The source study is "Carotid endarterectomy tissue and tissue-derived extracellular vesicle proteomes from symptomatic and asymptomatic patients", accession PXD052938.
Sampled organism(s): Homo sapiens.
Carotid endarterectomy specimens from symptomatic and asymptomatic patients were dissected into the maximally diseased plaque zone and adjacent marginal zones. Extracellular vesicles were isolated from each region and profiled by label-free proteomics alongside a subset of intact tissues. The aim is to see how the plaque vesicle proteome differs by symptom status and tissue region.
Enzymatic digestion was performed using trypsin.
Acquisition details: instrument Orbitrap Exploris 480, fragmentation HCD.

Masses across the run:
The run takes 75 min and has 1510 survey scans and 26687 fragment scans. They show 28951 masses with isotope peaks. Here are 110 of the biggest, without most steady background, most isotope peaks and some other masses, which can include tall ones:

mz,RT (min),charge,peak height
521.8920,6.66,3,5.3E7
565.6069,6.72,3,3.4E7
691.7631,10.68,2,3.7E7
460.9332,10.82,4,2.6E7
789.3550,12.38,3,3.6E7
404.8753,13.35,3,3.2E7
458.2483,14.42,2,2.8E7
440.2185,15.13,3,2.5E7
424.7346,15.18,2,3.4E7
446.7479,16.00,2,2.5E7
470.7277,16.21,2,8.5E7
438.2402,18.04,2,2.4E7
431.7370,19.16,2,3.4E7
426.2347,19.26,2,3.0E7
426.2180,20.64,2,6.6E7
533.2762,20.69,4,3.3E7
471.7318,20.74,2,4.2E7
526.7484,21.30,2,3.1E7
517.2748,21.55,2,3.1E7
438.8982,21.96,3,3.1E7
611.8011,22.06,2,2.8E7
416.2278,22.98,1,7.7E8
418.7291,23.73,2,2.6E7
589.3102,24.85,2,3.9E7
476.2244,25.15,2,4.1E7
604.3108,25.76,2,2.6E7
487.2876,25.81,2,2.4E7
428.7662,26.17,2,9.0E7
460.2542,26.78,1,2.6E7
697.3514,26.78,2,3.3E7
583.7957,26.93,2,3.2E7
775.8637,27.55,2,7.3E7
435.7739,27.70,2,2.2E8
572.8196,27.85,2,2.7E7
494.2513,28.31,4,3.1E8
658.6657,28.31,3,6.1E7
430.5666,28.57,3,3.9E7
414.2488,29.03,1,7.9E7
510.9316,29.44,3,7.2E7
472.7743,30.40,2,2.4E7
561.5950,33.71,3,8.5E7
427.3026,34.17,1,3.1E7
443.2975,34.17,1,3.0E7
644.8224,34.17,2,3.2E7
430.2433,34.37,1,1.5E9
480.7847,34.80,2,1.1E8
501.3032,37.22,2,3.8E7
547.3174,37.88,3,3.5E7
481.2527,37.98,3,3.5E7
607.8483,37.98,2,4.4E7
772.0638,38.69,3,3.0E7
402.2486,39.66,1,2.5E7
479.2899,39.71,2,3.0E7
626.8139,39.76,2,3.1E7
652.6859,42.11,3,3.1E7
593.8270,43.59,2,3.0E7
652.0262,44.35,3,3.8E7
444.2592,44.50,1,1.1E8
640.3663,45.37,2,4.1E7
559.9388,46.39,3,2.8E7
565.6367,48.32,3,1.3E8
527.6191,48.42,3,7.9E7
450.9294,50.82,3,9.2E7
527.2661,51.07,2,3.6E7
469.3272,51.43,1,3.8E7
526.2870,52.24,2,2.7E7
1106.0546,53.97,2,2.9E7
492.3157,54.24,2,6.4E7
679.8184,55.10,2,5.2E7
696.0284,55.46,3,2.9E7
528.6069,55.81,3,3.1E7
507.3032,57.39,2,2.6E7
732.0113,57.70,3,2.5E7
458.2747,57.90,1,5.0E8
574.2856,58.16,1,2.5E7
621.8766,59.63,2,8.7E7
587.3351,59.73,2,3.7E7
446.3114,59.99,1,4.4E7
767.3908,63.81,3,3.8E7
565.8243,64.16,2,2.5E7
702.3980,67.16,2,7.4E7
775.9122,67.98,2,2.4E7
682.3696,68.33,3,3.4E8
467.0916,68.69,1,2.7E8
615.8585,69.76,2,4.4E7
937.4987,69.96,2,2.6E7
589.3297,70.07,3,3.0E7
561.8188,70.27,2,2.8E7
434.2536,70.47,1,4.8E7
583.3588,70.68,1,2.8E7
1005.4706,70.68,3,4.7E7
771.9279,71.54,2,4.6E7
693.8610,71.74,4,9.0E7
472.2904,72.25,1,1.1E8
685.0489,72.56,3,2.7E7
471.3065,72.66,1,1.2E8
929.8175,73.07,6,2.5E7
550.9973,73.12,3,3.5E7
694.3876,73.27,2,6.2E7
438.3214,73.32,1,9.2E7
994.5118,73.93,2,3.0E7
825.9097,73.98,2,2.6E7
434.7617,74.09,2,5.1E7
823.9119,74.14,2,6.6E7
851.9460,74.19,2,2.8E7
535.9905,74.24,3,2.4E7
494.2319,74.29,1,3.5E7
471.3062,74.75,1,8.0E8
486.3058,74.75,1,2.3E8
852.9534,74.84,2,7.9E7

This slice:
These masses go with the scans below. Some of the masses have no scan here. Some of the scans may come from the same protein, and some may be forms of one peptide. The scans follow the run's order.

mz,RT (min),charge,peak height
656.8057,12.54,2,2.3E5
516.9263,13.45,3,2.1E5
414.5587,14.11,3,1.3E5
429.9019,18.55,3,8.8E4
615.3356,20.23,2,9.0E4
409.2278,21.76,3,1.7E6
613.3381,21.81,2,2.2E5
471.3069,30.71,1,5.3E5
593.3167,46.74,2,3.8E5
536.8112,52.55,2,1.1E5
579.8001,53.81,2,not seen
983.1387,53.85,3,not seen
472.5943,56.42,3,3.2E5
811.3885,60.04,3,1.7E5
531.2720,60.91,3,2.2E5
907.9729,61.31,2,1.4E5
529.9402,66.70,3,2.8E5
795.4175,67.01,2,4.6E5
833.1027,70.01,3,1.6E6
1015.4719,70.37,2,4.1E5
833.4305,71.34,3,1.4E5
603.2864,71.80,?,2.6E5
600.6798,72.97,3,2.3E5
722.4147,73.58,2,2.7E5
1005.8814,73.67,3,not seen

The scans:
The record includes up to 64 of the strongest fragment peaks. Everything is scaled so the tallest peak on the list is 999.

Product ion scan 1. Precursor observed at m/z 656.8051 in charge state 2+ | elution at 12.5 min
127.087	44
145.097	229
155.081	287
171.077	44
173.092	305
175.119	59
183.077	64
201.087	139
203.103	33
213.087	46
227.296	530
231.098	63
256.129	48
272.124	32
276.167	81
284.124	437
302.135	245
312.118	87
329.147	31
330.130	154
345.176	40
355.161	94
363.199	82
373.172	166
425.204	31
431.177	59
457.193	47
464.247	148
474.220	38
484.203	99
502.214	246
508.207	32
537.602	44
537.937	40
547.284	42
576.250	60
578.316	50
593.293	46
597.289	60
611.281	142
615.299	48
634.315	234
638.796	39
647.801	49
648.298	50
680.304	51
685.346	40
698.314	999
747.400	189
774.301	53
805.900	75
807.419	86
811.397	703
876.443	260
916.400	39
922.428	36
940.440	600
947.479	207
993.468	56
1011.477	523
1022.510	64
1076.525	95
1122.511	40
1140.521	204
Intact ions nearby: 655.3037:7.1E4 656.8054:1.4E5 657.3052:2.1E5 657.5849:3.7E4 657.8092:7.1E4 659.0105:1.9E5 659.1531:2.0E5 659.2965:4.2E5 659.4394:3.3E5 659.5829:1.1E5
Fragment ions:
698.31,y6
811.40,y7
940.44,y8
1011.48,y9
284.12,b3-H2O
173.09,b2
155.08,b2-H2O
876.44,y8-CH4SO
502.21,b5
302.14,b3
634.32,y6-CH4SO
145.10,a2
947.48,y9-CH4SO
1140.52,y10
747.40,y7-CH4SO
373.17,b4
330.13,int. EAE
464.25,y4
611.28,y5
201.09,int. EA
484.20,b5-H2O
1076.53,y10-CH4SO
355.16,b4-H2O
312.12,int. EAE-H2O
363.20,y3
276.17,y2
183.08,int. EA-H2O
231.10,int. TE
597.29,b6-H2O
431.18,int. TEAE
175.12,y1
993.47,y9-H2O
680.30,y6-H2O
648.30,p-NH3++
647.80,p-H2O++
615.30,b6
213.09,int. TE-H2O
547.28,y5-CH4SO
1122.51,y10-H2O
345.18,a4
474.22,a5
922.43,y8-H2O
203.10,int. TE-CO
Proposed peptide: ATEAEISM[Oxidation]TSTR, very high, 99%
Protein: Protein AMBP (AMBP, P02760)

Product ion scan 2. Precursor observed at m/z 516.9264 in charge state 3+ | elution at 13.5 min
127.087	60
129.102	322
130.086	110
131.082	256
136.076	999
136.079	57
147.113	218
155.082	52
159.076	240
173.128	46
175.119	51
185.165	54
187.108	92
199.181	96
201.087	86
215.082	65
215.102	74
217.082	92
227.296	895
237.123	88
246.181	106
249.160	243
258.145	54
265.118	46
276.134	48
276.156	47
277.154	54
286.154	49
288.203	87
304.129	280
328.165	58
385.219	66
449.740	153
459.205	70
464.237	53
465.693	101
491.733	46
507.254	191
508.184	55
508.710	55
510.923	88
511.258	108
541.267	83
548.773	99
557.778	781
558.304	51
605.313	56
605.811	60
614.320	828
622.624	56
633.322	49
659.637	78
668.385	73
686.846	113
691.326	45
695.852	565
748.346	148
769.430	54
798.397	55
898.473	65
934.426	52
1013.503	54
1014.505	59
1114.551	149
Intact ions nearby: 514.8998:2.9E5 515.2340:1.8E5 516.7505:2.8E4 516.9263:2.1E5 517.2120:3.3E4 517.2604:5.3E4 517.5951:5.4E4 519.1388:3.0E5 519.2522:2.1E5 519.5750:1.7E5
Fragment ions:
136.08,imm(Y)
614.32,y10++
557.78,y9++
695.85,y11++
129.10,y1-H2O
304.13,b3-H2O
131.08,a2
249.16,int. YL-CO
159.08,b2
147.11,y1
507.25,y8++
449.74,y7++
1114.55,y9
686.85,y11-H2O++
130.09,y1-NH3
511.26,p-H2O+++ isotope
246.18,y2
548.77,y9-H2O++
217.08,int. TD
237.12,int. TY-CO
510.92,p-H2O+++
668.39,y5
459.21,int. LTDE
385.22,y6++
898.47,y7
605.81,y10-NH3++
1014.51,y8 isotope
605.31,y10-H2O++
1013.50,y8
769.43,y6
277.15,int. YL
464.24,y11+++
265.12,int. TY
Proposed peptide: GTYLTDETHREVK, very high, 99%
Protein: Membrane cofactor protein (CD46, P15529)

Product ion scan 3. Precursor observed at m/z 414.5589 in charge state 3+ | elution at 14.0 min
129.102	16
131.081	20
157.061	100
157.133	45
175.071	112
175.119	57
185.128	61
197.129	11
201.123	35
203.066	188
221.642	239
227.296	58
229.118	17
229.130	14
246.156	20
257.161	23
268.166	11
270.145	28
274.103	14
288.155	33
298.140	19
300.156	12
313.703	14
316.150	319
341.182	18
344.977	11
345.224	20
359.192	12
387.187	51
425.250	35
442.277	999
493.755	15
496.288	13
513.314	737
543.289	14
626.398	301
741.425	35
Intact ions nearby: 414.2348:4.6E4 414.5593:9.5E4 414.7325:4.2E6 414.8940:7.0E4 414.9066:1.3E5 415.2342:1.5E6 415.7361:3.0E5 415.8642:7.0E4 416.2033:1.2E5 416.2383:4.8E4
Fragment ions: -
Proposed peptide: no peptide assigned

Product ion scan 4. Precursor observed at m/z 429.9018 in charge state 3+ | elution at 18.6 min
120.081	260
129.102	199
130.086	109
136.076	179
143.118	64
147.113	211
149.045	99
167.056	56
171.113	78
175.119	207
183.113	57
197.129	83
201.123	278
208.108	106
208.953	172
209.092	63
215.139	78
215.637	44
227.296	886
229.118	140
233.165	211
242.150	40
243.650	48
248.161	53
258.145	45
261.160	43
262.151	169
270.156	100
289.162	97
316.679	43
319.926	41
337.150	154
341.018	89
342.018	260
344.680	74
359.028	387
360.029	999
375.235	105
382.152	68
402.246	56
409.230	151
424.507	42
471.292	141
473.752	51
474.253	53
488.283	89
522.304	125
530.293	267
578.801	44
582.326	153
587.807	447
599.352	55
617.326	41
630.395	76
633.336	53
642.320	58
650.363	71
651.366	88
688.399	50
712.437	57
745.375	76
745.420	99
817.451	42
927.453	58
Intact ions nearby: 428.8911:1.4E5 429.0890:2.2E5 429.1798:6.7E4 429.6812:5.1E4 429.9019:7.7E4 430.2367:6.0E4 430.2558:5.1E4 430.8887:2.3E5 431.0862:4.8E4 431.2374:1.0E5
Fragment ions:
587.81,y10++
201.12,a2
530.29,y9++
147.11,y1
129.10,y1-H2O
409.23,y7++
229.12,b2
130.09,y1-NH3
474.25,y8++ isotope
248.16,y2
473.75,y8++
578.80,y10-H2O++
817.45,y7
Proposed peptide: IDLEN[Deamidated]RQVATK, low, 60% or IDLENRQ[Deamidated]VATK, very low, 35%
The fragments leave the site open.
Protein: Ras-related protein Rab-7a (RAB7A, P51149)

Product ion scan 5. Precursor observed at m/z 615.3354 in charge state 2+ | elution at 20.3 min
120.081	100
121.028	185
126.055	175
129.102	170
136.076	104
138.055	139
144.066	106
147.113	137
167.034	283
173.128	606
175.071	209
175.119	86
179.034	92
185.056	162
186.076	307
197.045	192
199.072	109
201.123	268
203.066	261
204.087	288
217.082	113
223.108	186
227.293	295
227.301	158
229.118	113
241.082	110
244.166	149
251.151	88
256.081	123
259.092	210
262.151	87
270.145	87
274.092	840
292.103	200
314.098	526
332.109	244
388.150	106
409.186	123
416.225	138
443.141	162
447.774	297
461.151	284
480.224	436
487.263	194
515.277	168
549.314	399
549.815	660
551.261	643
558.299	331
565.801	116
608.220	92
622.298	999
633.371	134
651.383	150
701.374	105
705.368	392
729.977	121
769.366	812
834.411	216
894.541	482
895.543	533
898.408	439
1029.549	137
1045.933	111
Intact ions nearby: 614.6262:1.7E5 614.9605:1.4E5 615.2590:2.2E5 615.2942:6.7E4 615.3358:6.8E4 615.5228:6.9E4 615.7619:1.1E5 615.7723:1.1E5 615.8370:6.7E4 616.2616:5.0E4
Fragment ions:
173.13,a2
201.12,b2
129.10,y1-H2O
515.28,y8++
147.11,y1
1029.55,y8
565.80,y9++
701.37,y5
270.15,b3-H2O
Proposed peptide: VTSIQHW[Trp->Kynurenin]VQK, very low, 25%
Protein: Haptoglobin-related protein (HPR, P00739), if the peptide is right

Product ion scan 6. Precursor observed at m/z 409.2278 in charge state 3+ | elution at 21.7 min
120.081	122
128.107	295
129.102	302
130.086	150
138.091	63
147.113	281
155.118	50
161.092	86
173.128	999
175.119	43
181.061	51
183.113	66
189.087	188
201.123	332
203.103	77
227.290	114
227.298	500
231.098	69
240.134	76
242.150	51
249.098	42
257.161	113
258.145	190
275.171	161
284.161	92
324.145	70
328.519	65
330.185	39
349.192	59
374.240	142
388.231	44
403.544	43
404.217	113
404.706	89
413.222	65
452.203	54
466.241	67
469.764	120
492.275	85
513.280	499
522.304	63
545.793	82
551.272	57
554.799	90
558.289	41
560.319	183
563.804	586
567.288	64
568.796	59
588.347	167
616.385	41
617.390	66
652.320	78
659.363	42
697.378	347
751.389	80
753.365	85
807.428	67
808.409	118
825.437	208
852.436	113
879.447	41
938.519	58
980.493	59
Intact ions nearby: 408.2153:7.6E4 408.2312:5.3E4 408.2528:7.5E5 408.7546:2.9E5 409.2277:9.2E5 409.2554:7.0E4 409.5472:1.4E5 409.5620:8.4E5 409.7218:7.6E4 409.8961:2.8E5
Fragment ions:
173.13,a2
563.80,y9++
513.28,y8++
697.38,y5
201.12,b2
129.10,y1-H2O
147.11,y1
825.44,y6
258.15,y2-NH3
189.09,int. TS
560.32,y4
275.17,y2
130.09,y1-NH3
374.24,y3
469.76,y7++
808.41,y6-NH3
852.44,b7
257.16,y2-H2O
554.80,y9-H2O++
404.71,y6-NH3++
161.09,int. TS-CO
324.15,int. HW
466.24,int. SIQH
183.11,b2-H2O
413.22,y6++
138.09,y2++
349.19,y5++
938.52,y7
551.27,int. QHWV
452.20,int. QHW
242.15,int. IQ
Proposed peptide: VTSIQHWVQK, very high, 99%
Protein: Haptoglobin-related protein (HPR, P00739)

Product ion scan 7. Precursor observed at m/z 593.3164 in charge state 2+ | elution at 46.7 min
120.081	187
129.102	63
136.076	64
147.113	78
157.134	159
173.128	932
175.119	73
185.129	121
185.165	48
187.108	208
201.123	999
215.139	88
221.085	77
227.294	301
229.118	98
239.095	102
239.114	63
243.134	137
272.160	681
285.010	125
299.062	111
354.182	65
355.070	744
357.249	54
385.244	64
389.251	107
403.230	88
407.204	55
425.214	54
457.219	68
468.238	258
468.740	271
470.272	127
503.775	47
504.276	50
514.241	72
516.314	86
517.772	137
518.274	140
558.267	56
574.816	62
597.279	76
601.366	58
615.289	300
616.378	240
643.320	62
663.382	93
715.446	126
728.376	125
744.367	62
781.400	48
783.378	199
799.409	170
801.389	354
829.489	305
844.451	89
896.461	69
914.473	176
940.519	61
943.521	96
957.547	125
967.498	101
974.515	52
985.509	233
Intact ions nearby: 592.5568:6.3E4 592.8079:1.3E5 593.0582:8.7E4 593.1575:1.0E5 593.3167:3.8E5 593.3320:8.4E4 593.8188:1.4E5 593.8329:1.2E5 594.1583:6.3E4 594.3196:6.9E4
Fragment ions:
201.12,b2
173.13,a2
272.16,b3
801.39,y8
985.51,y10
187.11,y2
783.38,y8-H2O
120.08,imm(F)
914.47,y9
157.13,int. LA-CO
185.13,int. LA
967.50,y10-H2O
896.46,y9-H2O
457.22,int. TFAH
385.24,b4
239.11,int. HT
744.37,y7
643.32,y6
407.20,y4-H2O
425.21,y4
357.25,a4
Proposed peptide: SLALGTFAHTPA, very high, 99%
Protein: Insulin-like growth factor-binding protein complex acid labile subunit (IGFALS, P35858)

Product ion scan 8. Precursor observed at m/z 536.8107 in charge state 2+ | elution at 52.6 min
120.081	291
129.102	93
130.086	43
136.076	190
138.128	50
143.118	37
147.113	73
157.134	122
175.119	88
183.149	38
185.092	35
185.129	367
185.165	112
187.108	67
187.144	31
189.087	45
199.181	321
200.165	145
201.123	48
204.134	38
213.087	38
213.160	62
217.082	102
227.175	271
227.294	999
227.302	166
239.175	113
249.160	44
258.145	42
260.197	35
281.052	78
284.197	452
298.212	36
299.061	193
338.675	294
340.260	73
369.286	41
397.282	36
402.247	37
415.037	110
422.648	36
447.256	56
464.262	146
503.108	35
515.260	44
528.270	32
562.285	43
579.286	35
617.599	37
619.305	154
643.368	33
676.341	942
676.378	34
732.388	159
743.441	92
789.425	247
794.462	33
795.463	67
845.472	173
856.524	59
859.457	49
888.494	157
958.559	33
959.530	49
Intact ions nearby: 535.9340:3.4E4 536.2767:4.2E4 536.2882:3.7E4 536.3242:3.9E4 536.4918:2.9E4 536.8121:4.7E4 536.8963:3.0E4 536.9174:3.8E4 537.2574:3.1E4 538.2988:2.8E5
Fragment ions:
676.34,y6
284.20,b3
185.13,b2
338.68,y6++
120.08,imm(F)
789.43,y7
888.49,y8
464.26,y4
157.13,a2
175.12,y1
959.53,y9
369.29,a4
397.28,b4
579.29,y5
Proposed peptide: LAVLPDAAFR, very high, 99%
Protein: Insulin-like growth factor-binding protein complex acid labile subunit (IGFALS, P35858)

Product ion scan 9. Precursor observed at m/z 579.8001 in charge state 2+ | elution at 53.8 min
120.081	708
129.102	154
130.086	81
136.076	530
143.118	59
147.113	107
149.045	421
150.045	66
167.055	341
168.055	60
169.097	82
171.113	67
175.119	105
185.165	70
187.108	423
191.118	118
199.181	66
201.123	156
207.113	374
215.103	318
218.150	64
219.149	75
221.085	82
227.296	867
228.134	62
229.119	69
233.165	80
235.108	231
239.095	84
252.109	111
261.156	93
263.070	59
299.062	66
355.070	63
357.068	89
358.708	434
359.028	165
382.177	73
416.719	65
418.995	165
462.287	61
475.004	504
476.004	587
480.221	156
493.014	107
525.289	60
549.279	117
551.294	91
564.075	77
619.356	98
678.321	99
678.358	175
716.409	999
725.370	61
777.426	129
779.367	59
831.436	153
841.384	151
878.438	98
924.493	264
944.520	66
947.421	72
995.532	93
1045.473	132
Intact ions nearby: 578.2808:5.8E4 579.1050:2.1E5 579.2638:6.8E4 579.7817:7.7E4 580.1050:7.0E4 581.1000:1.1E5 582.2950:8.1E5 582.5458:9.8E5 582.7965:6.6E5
Fragment ions:
120.08,imm(F)
136.08,imm(Y)
207.11,a2
924.49,y7
235.11,b2
678.36,y5
129.10,y1-H2O
777.43,y6
147.11,y1
261.16,y2
995.53,y8
130.09,y1-NH3
382.18,b3
Proposed peptide: YAFVNW[Trp->Kynurenin]INK, moderate, 70%
Protein: Plastin-3 (PLS3, P13797) (or a close relative), if the peptide is right

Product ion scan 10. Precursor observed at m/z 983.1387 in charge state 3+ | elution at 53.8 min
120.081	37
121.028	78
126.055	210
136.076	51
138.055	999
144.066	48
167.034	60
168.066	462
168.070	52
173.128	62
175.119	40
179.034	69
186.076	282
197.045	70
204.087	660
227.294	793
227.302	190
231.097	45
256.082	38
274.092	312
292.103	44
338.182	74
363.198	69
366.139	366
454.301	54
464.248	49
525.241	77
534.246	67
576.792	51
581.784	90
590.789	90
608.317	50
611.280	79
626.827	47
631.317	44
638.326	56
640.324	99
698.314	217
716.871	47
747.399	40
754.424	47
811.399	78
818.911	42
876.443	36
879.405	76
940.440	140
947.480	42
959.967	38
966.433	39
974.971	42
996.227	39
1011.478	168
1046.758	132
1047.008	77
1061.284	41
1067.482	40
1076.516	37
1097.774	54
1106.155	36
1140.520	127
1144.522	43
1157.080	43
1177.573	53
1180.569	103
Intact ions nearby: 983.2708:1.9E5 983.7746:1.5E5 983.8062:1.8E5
Relative to scan 1, the neutral mass is about 1634.80 Da heavier. Shared peaks include scan 1's y3, y4, y5, y6, y7, y8, y9 and y10.
Fragment ions:
698.31,y6
1011.48,y9
940.44,y8
1140.52,y10
1180.57,b10
640.32,b11++
581.78,b10-H2O++
590.79,b10++
611.28,y5
811.40,y7
525.24,b9-H2O++
879.41,b7
363.20,y3
534.25,b9++
1177.57,y11-CH4SO
464.25,y4
631.32,b11-H2O++
947.48,y9-CH4SO
747.40,y7-CH4SO
1067.48,b9
175.12,y1
966.43,b8
959.97,b18-H2O++
1076.52,y10-CH4SO
876.44,y8-CH4SO
Proposed peptide: IMDRM[Dioxidation]TVSTLVLGEGATEAEISM[Oxidation]TSTR, low, 50% or IM[Dioxidation]DRMTVSTLVLGEGATEAEISM[Oxidation]TSTR, very low, 35%
The fragments leave the site open.
Protein: Protein AMBP (AMBP, P02760)

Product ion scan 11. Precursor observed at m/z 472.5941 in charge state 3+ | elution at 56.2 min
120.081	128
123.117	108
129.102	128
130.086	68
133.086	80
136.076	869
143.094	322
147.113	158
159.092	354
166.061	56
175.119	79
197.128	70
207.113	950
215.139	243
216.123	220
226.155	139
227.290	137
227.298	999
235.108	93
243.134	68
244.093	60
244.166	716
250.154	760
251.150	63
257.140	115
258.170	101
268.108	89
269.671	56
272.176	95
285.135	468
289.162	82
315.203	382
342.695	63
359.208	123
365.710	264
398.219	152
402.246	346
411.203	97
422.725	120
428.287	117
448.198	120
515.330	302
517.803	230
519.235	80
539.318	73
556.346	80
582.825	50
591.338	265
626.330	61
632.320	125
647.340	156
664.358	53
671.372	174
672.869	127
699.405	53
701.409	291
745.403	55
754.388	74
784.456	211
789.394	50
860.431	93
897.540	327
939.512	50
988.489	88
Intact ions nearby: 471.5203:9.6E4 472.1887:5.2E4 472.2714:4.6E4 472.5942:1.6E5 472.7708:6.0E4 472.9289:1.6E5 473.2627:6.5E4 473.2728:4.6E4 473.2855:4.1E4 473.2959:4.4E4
Fragment ions:
207.11,a2
136.08,imm(Y)
244.17,y2
285.14,int. FH
315.20,y3
897.54,y8
591.34,y10++
517.80,y9++
784.46,y7
671.37,y6
147.11,y1
398.22,int. FHL
226.16,y2-H2O
129.10,y1-H2O
120.08,imm(F)
672.87,y11++
632.32,b5
448.20,int. YFH
428.29,y4
257.14,int. FH-CO
860.43,b7
235.11,b2
988.49,b8
556.35,y5
519.24,b4
539.32,y5-NH3
130.09,y1-NH3
251.15,int. HL
626.33,b11-H2O++
244.09,int. N[Deamidated]Q
745.40,b6
664.36,y11-NH3++
582.83,y10-NH3++
Proposed peptide: AYFHLLN[Deamidated]QIAPK, very high, 99%
Protein: Plastin-3 (PLS3, P13797) (or a close relative)

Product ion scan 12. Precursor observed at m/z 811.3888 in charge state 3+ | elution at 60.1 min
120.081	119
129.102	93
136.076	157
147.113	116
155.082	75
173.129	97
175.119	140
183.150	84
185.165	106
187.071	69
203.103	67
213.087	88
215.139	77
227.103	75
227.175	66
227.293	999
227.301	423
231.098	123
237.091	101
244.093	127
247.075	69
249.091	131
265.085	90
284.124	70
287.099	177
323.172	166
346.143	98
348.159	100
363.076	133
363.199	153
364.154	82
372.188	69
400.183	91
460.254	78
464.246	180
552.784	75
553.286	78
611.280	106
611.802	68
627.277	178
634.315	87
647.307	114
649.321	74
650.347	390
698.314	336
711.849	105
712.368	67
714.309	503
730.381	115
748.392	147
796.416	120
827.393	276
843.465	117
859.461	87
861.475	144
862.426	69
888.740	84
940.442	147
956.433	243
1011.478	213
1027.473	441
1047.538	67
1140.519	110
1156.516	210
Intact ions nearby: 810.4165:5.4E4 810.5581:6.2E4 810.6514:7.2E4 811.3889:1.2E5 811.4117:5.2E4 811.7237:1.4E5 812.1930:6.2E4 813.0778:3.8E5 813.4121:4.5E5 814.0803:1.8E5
Against scan 1, this peptide measures about 1119.55 Da heavier. Recurring here: scan 1's y1, y3 and y4.
Fragment ions:
714.31,y6
1027.47,y9
827.39,y7
956.43,y8
1156.52,y10
464.25,y4
627.28,y5
363.20,y3
748.39,b7
861.48,b8
175.12,y1
249.09,b2
244.09,int. GEG
843.47,b8-H2O
730.38,b7-H2O
348.16,b3
346.14,int. ISM[Dioxidation]-H2O
364.15,int. ISM[Dioxidation]
649.32,b6
1047.54,b10
Proposed peptide: M[Oxidation]TVSTLVLGEGATEAEISM[Dioxidation]TSTR, high, 90%
Protein: Protein AMBP (AMBP, P02760)

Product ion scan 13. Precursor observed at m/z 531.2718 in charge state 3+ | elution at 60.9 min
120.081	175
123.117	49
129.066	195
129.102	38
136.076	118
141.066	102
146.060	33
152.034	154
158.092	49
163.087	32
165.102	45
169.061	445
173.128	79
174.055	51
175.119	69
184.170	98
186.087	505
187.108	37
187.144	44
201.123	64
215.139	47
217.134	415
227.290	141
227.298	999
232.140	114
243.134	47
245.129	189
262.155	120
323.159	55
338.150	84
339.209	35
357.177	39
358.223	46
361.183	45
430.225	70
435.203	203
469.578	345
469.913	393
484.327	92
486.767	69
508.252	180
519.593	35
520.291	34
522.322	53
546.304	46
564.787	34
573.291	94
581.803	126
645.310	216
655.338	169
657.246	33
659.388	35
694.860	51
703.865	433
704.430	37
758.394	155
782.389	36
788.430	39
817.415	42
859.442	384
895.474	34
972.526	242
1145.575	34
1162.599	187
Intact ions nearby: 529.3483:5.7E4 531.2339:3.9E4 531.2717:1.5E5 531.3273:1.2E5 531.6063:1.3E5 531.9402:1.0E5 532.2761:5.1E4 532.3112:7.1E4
Fragment ions:
186.09,b2
169.06,b2-NH3
703.87,y11++
217.13,int. PF-CO
469.91,y11+++ isotope
859.44,y7
469.58,y11+++
972.53,y8
645.31,y5
435.20,int. PFW[Trp->Kynurenin]
245.13,int. PF
1162.60,y9
508.25,y4
120.08,imm(F)
655.34,y10++
758.39,y6
581.80,y9++
232.14,y2
573.29,y9-NH3++
338.15,int. FW[Trp->Kynurenin]
430.23,y7++
486.77,y8++
175.12,y1
323.16,y5++
694.86,y11-H2O++
158.09,a2
215.14,int. LT
361.18,y3
187.14,int. LT-CO
1145.58,y9-NH3
Proposed peptide: GQPFW[Trp->Kynurenin]LTLHFEGR, high, 90%
Protein: Protein-glutamine gamma-glutamyltransferase 2 (TGM2, P21980)

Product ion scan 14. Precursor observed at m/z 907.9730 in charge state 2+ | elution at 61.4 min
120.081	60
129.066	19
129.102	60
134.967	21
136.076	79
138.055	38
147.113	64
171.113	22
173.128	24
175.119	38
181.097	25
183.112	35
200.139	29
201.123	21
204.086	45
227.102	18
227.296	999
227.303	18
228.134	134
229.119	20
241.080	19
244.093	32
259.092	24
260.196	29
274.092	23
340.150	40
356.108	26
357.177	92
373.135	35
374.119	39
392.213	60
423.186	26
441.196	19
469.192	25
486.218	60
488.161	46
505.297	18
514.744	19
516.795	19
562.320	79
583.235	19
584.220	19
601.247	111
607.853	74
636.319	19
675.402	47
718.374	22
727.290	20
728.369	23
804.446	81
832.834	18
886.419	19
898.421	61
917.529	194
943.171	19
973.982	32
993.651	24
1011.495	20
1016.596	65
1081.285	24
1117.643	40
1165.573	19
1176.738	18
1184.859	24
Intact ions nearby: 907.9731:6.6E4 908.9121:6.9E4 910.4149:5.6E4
Fragment ions:
917.53,y9
228.13,b2
601.25,b5
357.18,b3
804.45,y8
562.32,y6
607.85,y12++
1016.60,y10
147.11,y1
898.42,b8
129.10,y1-H2O
486.22,b4
392.21,y4
675.40,y7
488.16,int. NEED
1117.64,y11
340.15,b3-NH3
374.12,int. EED
373.14,int. NEE
200.14,a2
356.11,int. EED-H2O
469.19,b4-NH3
1011.50,b9
583.24,b5-H2O
584.22,b5-NH3
505.30,y5
Proposed peptide: LNEEDPTVLELGITGSK, very high, 99%
Protein: Serum paraoxonase/arylesterase 1 (PON1, P27169)

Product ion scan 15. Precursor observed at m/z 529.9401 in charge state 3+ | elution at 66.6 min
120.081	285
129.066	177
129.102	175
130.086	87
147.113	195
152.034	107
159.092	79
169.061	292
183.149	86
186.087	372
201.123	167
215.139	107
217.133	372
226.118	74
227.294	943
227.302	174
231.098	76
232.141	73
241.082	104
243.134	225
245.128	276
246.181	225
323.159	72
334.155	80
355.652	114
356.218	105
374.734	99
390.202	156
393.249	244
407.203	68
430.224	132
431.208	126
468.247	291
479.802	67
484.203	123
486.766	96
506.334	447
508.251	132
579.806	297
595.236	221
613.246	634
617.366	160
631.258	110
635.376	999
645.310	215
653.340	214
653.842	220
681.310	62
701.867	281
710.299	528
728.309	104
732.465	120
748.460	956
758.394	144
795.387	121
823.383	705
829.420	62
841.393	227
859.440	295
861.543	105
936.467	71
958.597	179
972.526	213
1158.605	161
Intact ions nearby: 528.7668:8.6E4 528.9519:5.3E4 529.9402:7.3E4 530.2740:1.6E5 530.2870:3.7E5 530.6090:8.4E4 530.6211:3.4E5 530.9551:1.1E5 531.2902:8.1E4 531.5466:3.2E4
Relative to scan 13, the neutral mass is about 4.00 Da lighter. Recurring here: that scan's y4, y5, y5++, y6, y7, y7++, y8 and y8++. Shifted by that mass, divided by the ion's charge: scan 13's y9 to 1158.61, y9++ to 579.81, y10++ to 653.34, y11++ to 701.87, y11+++ to 468.25.
Fragment ions:
186.09,b2
579.81,y9++
859.44,y7
169.06,b2-NH3
468.25,y11+++
120.08,imm(F)
701.87,y11++
653.84,y10++ isotope
645.31,y5
653.34,y10++
972.53,y8
1158.61,y9
758.39,y6
430.22,y7++
508.25,y4
431.21,int. PFW
486.77,y8++
159.09,imm(W)
232.14,y2
323.16,y5++
Proposed peptide: GQPFWLTLHFEGR, very high, 99%
Protein: Protein-glutamine gamma-glutamyltransferase 2 (TGM2, P21980)
Apparently also in the isolation window: EEDKEPLIELFVK, charge 3, m/z 530.29; its peaks: y1 147.11, y2 246.18, y3 393.25, y4 506.33, b5 631.26, y5 635.38, b6 728.31, y6 748.46, b7 841.39, y7 861.54, y8 958.60

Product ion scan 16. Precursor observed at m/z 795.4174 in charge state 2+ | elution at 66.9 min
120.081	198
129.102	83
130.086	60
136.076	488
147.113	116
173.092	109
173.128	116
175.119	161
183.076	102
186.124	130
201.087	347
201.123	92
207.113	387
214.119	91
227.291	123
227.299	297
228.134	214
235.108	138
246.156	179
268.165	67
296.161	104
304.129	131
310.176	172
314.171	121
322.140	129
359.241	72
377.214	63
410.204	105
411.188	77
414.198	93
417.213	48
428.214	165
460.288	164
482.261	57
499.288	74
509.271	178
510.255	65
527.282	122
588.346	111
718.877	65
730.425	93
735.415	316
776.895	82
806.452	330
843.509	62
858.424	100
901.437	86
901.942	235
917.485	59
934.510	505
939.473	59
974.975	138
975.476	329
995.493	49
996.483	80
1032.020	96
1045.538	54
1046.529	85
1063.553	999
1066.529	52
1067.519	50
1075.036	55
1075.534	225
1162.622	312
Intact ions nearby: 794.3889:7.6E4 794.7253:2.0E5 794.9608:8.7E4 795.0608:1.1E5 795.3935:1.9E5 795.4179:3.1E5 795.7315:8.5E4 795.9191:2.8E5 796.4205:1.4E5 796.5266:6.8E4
Fragment ions:
1063.55,y9
934.51,y8
201.09,b2
806.45,y7
735.42,y6
1162.62,y10
228.13,int. IN
120.08,imm(F)
246.16,y2
509.27,b5-H2O
428.21,b4
460.29,y4
175.12,y1
186.12,int. NV-CO
527.28,b5
314.17,b3
588.35,y5
173.09,a2
410.20,b4-H2O
296.16,b3-H2O
183.08,b2-H2O
214.12,int. NV
1046.53,y9-NH3
411.19,b4-NH3
499.29,a5
359.24,y3
510.26,b5-NH3
917.49,y8-NH3
1045.54,y9-H2O
Proposed peptide: EAINVEQAFQTIAR, very high, 99%
Protein: Ras-related protein Rab-7a (RAB7A, P51149)

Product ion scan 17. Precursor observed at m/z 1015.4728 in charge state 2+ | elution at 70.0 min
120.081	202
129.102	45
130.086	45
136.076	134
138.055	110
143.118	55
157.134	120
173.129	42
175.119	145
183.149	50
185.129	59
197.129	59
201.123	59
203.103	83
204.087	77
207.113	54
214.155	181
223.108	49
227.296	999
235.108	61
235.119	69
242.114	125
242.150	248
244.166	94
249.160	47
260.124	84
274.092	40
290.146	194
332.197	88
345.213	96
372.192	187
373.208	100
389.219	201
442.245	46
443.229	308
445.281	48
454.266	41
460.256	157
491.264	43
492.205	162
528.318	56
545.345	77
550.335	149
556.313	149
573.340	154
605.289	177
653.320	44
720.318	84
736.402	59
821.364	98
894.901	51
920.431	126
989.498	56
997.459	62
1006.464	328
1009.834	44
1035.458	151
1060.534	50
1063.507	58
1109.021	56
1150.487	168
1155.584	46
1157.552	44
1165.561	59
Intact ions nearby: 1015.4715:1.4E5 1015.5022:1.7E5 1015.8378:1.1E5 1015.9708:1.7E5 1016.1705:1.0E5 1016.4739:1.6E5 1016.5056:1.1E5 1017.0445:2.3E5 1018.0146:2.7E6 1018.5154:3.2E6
Fragment ions:
1006.46,p-H2O++
443.23,b4-NH3
242.15,b2
120.08,imm(F)
389.22,b3
290.15,y2
372.19,b3-NH3
214.16,a2
605.29,y5
1150.49,y10
492.21,y4
460.26,b4
573.34,b5
1035.46,y9
556.31,b5-NH3
175.12,y1
136.08,imm(Y)
920.43,y8
157.13,int. AL-CO
821.36,y7
332.20,int. LFA
720.32,y6
545.35,a5
201.12,int. VT
736.40,b6
185.13,int. AL
894.90,y16++
445.28,int. LFAL
442.25,b4-H2O
173.13,int. VT-CO
Proposed peptide: QLFALYSGN[Deamidated]DVTDISDDR, very high, 99%
Protein: Haptoglobin-related protein (HPR, P00739)

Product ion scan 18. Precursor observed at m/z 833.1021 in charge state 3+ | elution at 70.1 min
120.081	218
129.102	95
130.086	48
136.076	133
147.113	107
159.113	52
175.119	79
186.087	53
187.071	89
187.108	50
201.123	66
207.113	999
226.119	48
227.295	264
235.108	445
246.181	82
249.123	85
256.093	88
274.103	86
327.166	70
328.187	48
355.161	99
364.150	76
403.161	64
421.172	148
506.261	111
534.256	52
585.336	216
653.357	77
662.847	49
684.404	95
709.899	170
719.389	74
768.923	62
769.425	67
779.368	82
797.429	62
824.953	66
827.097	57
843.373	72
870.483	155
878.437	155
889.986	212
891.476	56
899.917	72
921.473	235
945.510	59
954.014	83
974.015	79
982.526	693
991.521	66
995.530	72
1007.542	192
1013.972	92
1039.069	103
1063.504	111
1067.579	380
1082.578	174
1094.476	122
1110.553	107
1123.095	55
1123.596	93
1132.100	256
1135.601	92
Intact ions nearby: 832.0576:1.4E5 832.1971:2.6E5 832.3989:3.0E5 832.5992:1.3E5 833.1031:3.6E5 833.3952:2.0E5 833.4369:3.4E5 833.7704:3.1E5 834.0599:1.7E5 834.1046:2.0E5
Fragment ions:
207.11,a2
982.53,y17++
235.11,b2
1067.58,y19++
1132.10,y20++
120.08,imm(F)
889.99,y15++
421.17,b4
506.26,a5
1110.55,y9
147.11,y1
1039.07,y18++
129.10,y1-H2O
1123.60,y20-NH3++
187.07,int. EG
954.01,y16++
246.18,y2
974.02,y17-NH3++
364.15,b3
719.39,y12++
995.53,y8
769.43,y13++ isotope
403.16,b4-H2O
768.92,y13++
945.51,y16-NH3++
827.10,p-H2O+++
1123.10,y20-H2O++
186.09,int. GQ
534.26,b5
662.85,y11++
130.09,y1-NH3
Proposed peptide: SFEGLGQLEVLTLDHNQLQEVK, very high, 99%
Protein: Insulin-like growth factor-binding protein complex acid labile subunit (IGFALS, P35858)

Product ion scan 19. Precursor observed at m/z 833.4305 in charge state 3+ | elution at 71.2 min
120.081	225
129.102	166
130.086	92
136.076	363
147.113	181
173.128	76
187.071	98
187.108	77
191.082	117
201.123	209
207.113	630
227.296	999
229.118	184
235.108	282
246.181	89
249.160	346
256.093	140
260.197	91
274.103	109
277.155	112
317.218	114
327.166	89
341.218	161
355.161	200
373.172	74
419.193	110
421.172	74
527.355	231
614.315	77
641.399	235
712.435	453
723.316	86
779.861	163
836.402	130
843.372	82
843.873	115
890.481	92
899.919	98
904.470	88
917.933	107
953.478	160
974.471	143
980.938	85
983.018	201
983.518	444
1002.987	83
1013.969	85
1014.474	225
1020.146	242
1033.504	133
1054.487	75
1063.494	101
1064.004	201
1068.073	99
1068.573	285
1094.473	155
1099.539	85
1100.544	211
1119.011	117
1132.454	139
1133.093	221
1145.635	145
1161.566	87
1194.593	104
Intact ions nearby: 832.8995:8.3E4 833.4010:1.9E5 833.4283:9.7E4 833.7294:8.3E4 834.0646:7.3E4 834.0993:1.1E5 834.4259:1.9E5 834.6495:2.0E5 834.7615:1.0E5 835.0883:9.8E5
Fragment ions:
207.11,a2
983.52,y17++ isotope
235.11,b2
120.08,imm(F)
983.02,y17++
147.11,y1
129.10,y1-H2O
1068.07,y19++
130.09,y1-NH3
890.48,y15++
246.18,y2
421.17,b4
Proposed peptide: SFEGLGQLEVLTLDHN[Deamidated]QLQEVK, very low, 35% or SFEGLGQLEVLTLDHNQ[Deamidated]LQEVK, very low, 25% or SFEGLGQLEVLTLDHNQLQ[Deamidated]EVK, very low, 20%
The fragments leave the site open.
Protein: Insulin-like growth factor-binding protein complex acid labile subunit (IGFALS, P35858), if the peptide is right

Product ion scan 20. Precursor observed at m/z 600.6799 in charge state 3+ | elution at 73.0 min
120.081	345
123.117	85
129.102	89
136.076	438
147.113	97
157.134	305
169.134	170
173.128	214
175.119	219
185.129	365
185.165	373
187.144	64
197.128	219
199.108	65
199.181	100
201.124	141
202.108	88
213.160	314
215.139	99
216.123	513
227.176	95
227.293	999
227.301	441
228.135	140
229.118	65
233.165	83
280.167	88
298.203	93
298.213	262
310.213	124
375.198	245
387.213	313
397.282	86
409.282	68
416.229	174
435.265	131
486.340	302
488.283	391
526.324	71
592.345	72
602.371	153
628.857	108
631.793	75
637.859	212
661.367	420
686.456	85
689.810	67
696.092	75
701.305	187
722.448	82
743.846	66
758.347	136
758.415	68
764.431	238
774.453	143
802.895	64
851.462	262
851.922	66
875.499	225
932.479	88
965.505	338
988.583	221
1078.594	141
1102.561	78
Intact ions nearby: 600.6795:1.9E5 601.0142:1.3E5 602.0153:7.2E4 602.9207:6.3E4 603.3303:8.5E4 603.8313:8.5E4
Fragment ions:
136.08,imm(Y)
488.28,y4
185.13,b2
965.51,y8
157.13,a2
298.21,b3
851.46,y7
375.20,y3
764.43,y6
175.12,y1
637.86,y11++
1078.59,y9
310.21,int. PVI
628.86,y11-H2O++
397.28,b4
722.45,b7
526.32,b5
Proposed peptide: ALLVEPVINSYLLAER, very high, 99%
Protein: Protein-glutamine gamma-glutamyltransferase 2 (TGM2, P21980)

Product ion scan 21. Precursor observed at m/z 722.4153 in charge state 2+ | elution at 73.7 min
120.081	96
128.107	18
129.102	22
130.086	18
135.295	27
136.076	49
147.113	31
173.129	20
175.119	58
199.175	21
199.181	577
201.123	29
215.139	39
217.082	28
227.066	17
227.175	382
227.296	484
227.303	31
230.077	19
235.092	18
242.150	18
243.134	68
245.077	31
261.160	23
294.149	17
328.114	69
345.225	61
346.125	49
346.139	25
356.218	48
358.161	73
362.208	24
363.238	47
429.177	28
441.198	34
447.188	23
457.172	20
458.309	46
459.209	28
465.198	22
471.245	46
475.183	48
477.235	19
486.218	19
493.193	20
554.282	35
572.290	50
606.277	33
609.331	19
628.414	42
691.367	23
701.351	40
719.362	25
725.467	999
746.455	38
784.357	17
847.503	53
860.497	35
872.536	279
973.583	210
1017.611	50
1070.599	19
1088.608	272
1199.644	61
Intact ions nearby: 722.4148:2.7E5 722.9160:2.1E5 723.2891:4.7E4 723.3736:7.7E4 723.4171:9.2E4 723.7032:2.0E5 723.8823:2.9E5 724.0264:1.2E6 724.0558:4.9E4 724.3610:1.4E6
Fragment ions:
725.47,y7
199.18,a2
227.18,b2
872.54,y8
1088.61,y10
973.58,y9
120.08,imm(F)
358.16,int. LED
328.11,int. EDT-H2O
243.13,int. LE
1199.64,y11-H2O
345.23,y3
175.12,y1
572.29,b5
346.13,int. EDT
356.22,b3
363.24,y7++
471.25,b4
458.31,y4
628.41,y6
701.35,b6-H2O
215.14,int. LE-CO
554.28,b5-H2O
245.08,int. ED
217.08,int. DT
459.21,int. LEDT
719.36,b6
691.37,a6
493.19,int. EDTF
1070.60,y10-H2O
609.33,y11++
227.07,int. ED-H2O
Proposed peptide: LLEDTFPGLLGLR, very high, 99%
Protein: Insulin-like growth factor-binding protein complex acid labile subunit (IGFALS, P35858)

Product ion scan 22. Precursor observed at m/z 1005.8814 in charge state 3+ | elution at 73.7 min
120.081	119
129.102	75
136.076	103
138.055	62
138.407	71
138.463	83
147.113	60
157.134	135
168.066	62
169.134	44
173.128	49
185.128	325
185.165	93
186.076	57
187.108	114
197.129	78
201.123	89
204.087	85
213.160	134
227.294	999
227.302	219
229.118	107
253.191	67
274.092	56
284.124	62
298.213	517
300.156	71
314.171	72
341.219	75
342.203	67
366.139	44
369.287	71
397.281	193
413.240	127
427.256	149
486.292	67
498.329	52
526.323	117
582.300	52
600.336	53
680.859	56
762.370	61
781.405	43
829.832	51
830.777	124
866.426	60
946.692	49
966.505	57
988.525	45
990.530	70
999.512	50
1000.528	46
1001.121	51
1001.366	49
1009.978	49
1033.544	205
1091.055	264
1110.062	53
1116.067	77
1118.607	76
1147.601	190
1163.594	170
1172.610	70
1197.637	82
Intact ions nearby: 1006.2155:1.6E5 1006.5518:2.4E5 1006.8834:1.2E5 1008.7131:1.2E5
Fragment ions:
298.21,b3
185.13,b2
1091.06,y18++
1033.54,y17++
397.28,b4
1147.60,y19++
427.26,int. LLAE
157.13,a2
526.32,b5
136.08,imm(Y)
1118.61,y9
129.10,y1-H2O
314.17,int. LAE
369.29,a4
342.20,int. LVE
486.29,y4
147.11,y1
600.34,y5
498.33,a5
Proposed peptide: ALLVEPVIN[Deamidated]SYLLAERDLYLENPEIK, low, 40%
Protein: Protein-glutamine gamma-glutamyltransferase 2 (TGM2, P21980), if the peptide is right

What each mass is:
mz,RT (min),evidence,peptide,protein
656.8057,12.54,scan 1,ATEAEISM[Oxidation]TSTR,AMBP
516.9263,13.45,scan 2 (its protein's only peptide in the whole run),GTYLTDETHREVK,CD46 (rests on one peptide)
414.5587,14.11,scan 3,unknown,-
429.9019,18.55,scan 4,IDLEN[Deamidated]RQVATK (site uncertain),RAB7A
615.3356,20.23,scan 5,VTSIQHW[Trp->Kynurenin]VQK (only a guess),"HPR, if the peptide is right"
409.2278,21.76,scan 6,VTSIQHWVQK,HPR
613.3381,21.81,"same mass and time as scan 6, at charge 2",VTSIQHWVQK,HPR
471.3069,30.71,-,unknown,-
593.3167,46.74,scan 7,SLALGTFAHTPA,IGFALS
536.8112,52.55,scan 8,LAVLPDAAFR,IGFALS
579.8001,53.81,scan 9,YAFVNW[Trp->Kynurenin]INK (uncertain),"PLS3 (or a close relative), if the peptide is right"
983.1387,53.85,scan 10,IMDRM[Dioxidation]TVSTLVLGEGATEAEISM[Oxidation]TSTR (site uncertain),AMBP
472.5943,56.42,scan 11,AYFHLLN[Deamidated]QIAPK,PLS3 (or a close relative)
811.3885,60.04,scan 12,M[Oxidation]TVSTLVLGEGATEAEISM[Dioxidation]TSTR,AMBP
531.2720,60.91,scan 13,GQPFW[Trp->Kynurenin]LTLHFEGR,TGM2
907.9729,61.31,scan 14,LNEEDPTVLELGITGSK,PON1
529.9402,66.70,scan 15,GQPFWLTLHFEGR,TGM2
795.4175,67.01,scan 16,EAINVEQAFQTIAR,RAB7A
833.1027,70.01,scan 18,SFEGLGQLEVLTLDHNQLQEVK,IGFALS
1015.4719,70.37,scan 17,QLFALYSGN[Deamidated]DVTDISDDR,HPR
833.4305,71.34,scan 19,SFEGLGQLEVLTLDHN[Deamidated]QLQEVK (only a guess),"IGFALS, if the peptide is right"
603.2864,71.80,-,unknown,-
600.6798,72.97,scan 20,ALLVEPVINSYLLAER,TGM2
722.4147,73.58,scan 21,LLEDTFPGLLGLR,IGFALS
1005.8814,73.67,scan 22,ALLVEPVIN[Deamidated]SYLLAERDLYLENPEIK (only a guess),"TGM2, if the peptide is right"

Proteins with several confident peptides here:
- Scans 1, 10 and 12: 3 peptides of Protein AMBP (AMBP, P02760). These scans cover residues 59-85 of its 352 residues.
- Scans 4 and 16: 2 peptides of Ras-related protein Rab-7a (RAB7A, P51149). These scans cover residues 127-137 and 158-171 of its 207 residues.
- Scans 6 and 17: 2 peptides of Haptoglobin-related protein (HPR, P00739). These scans cover residues 16-33 and 334-343 of its 348 residues. Scan 5 may belong here too.
- Scans 7, 8, 18 and 21: 4 peptides of Insulin-like growth factor-binding protein complex acid labile subunit (IGFALS, P35858). These scans cover residues 136-147, 182-191, 281-293 and 333-354 of its 605 residues. Scan 19 may belong here too.
- Scans 13, 15 and 20: 2 peptides of Protein-glutamine gamma-glutamyltransferase 2 (TGM2, P21980). These scans cover residues 36-48 and 565-580 of its 687 residues. Scan 22 may belong here too.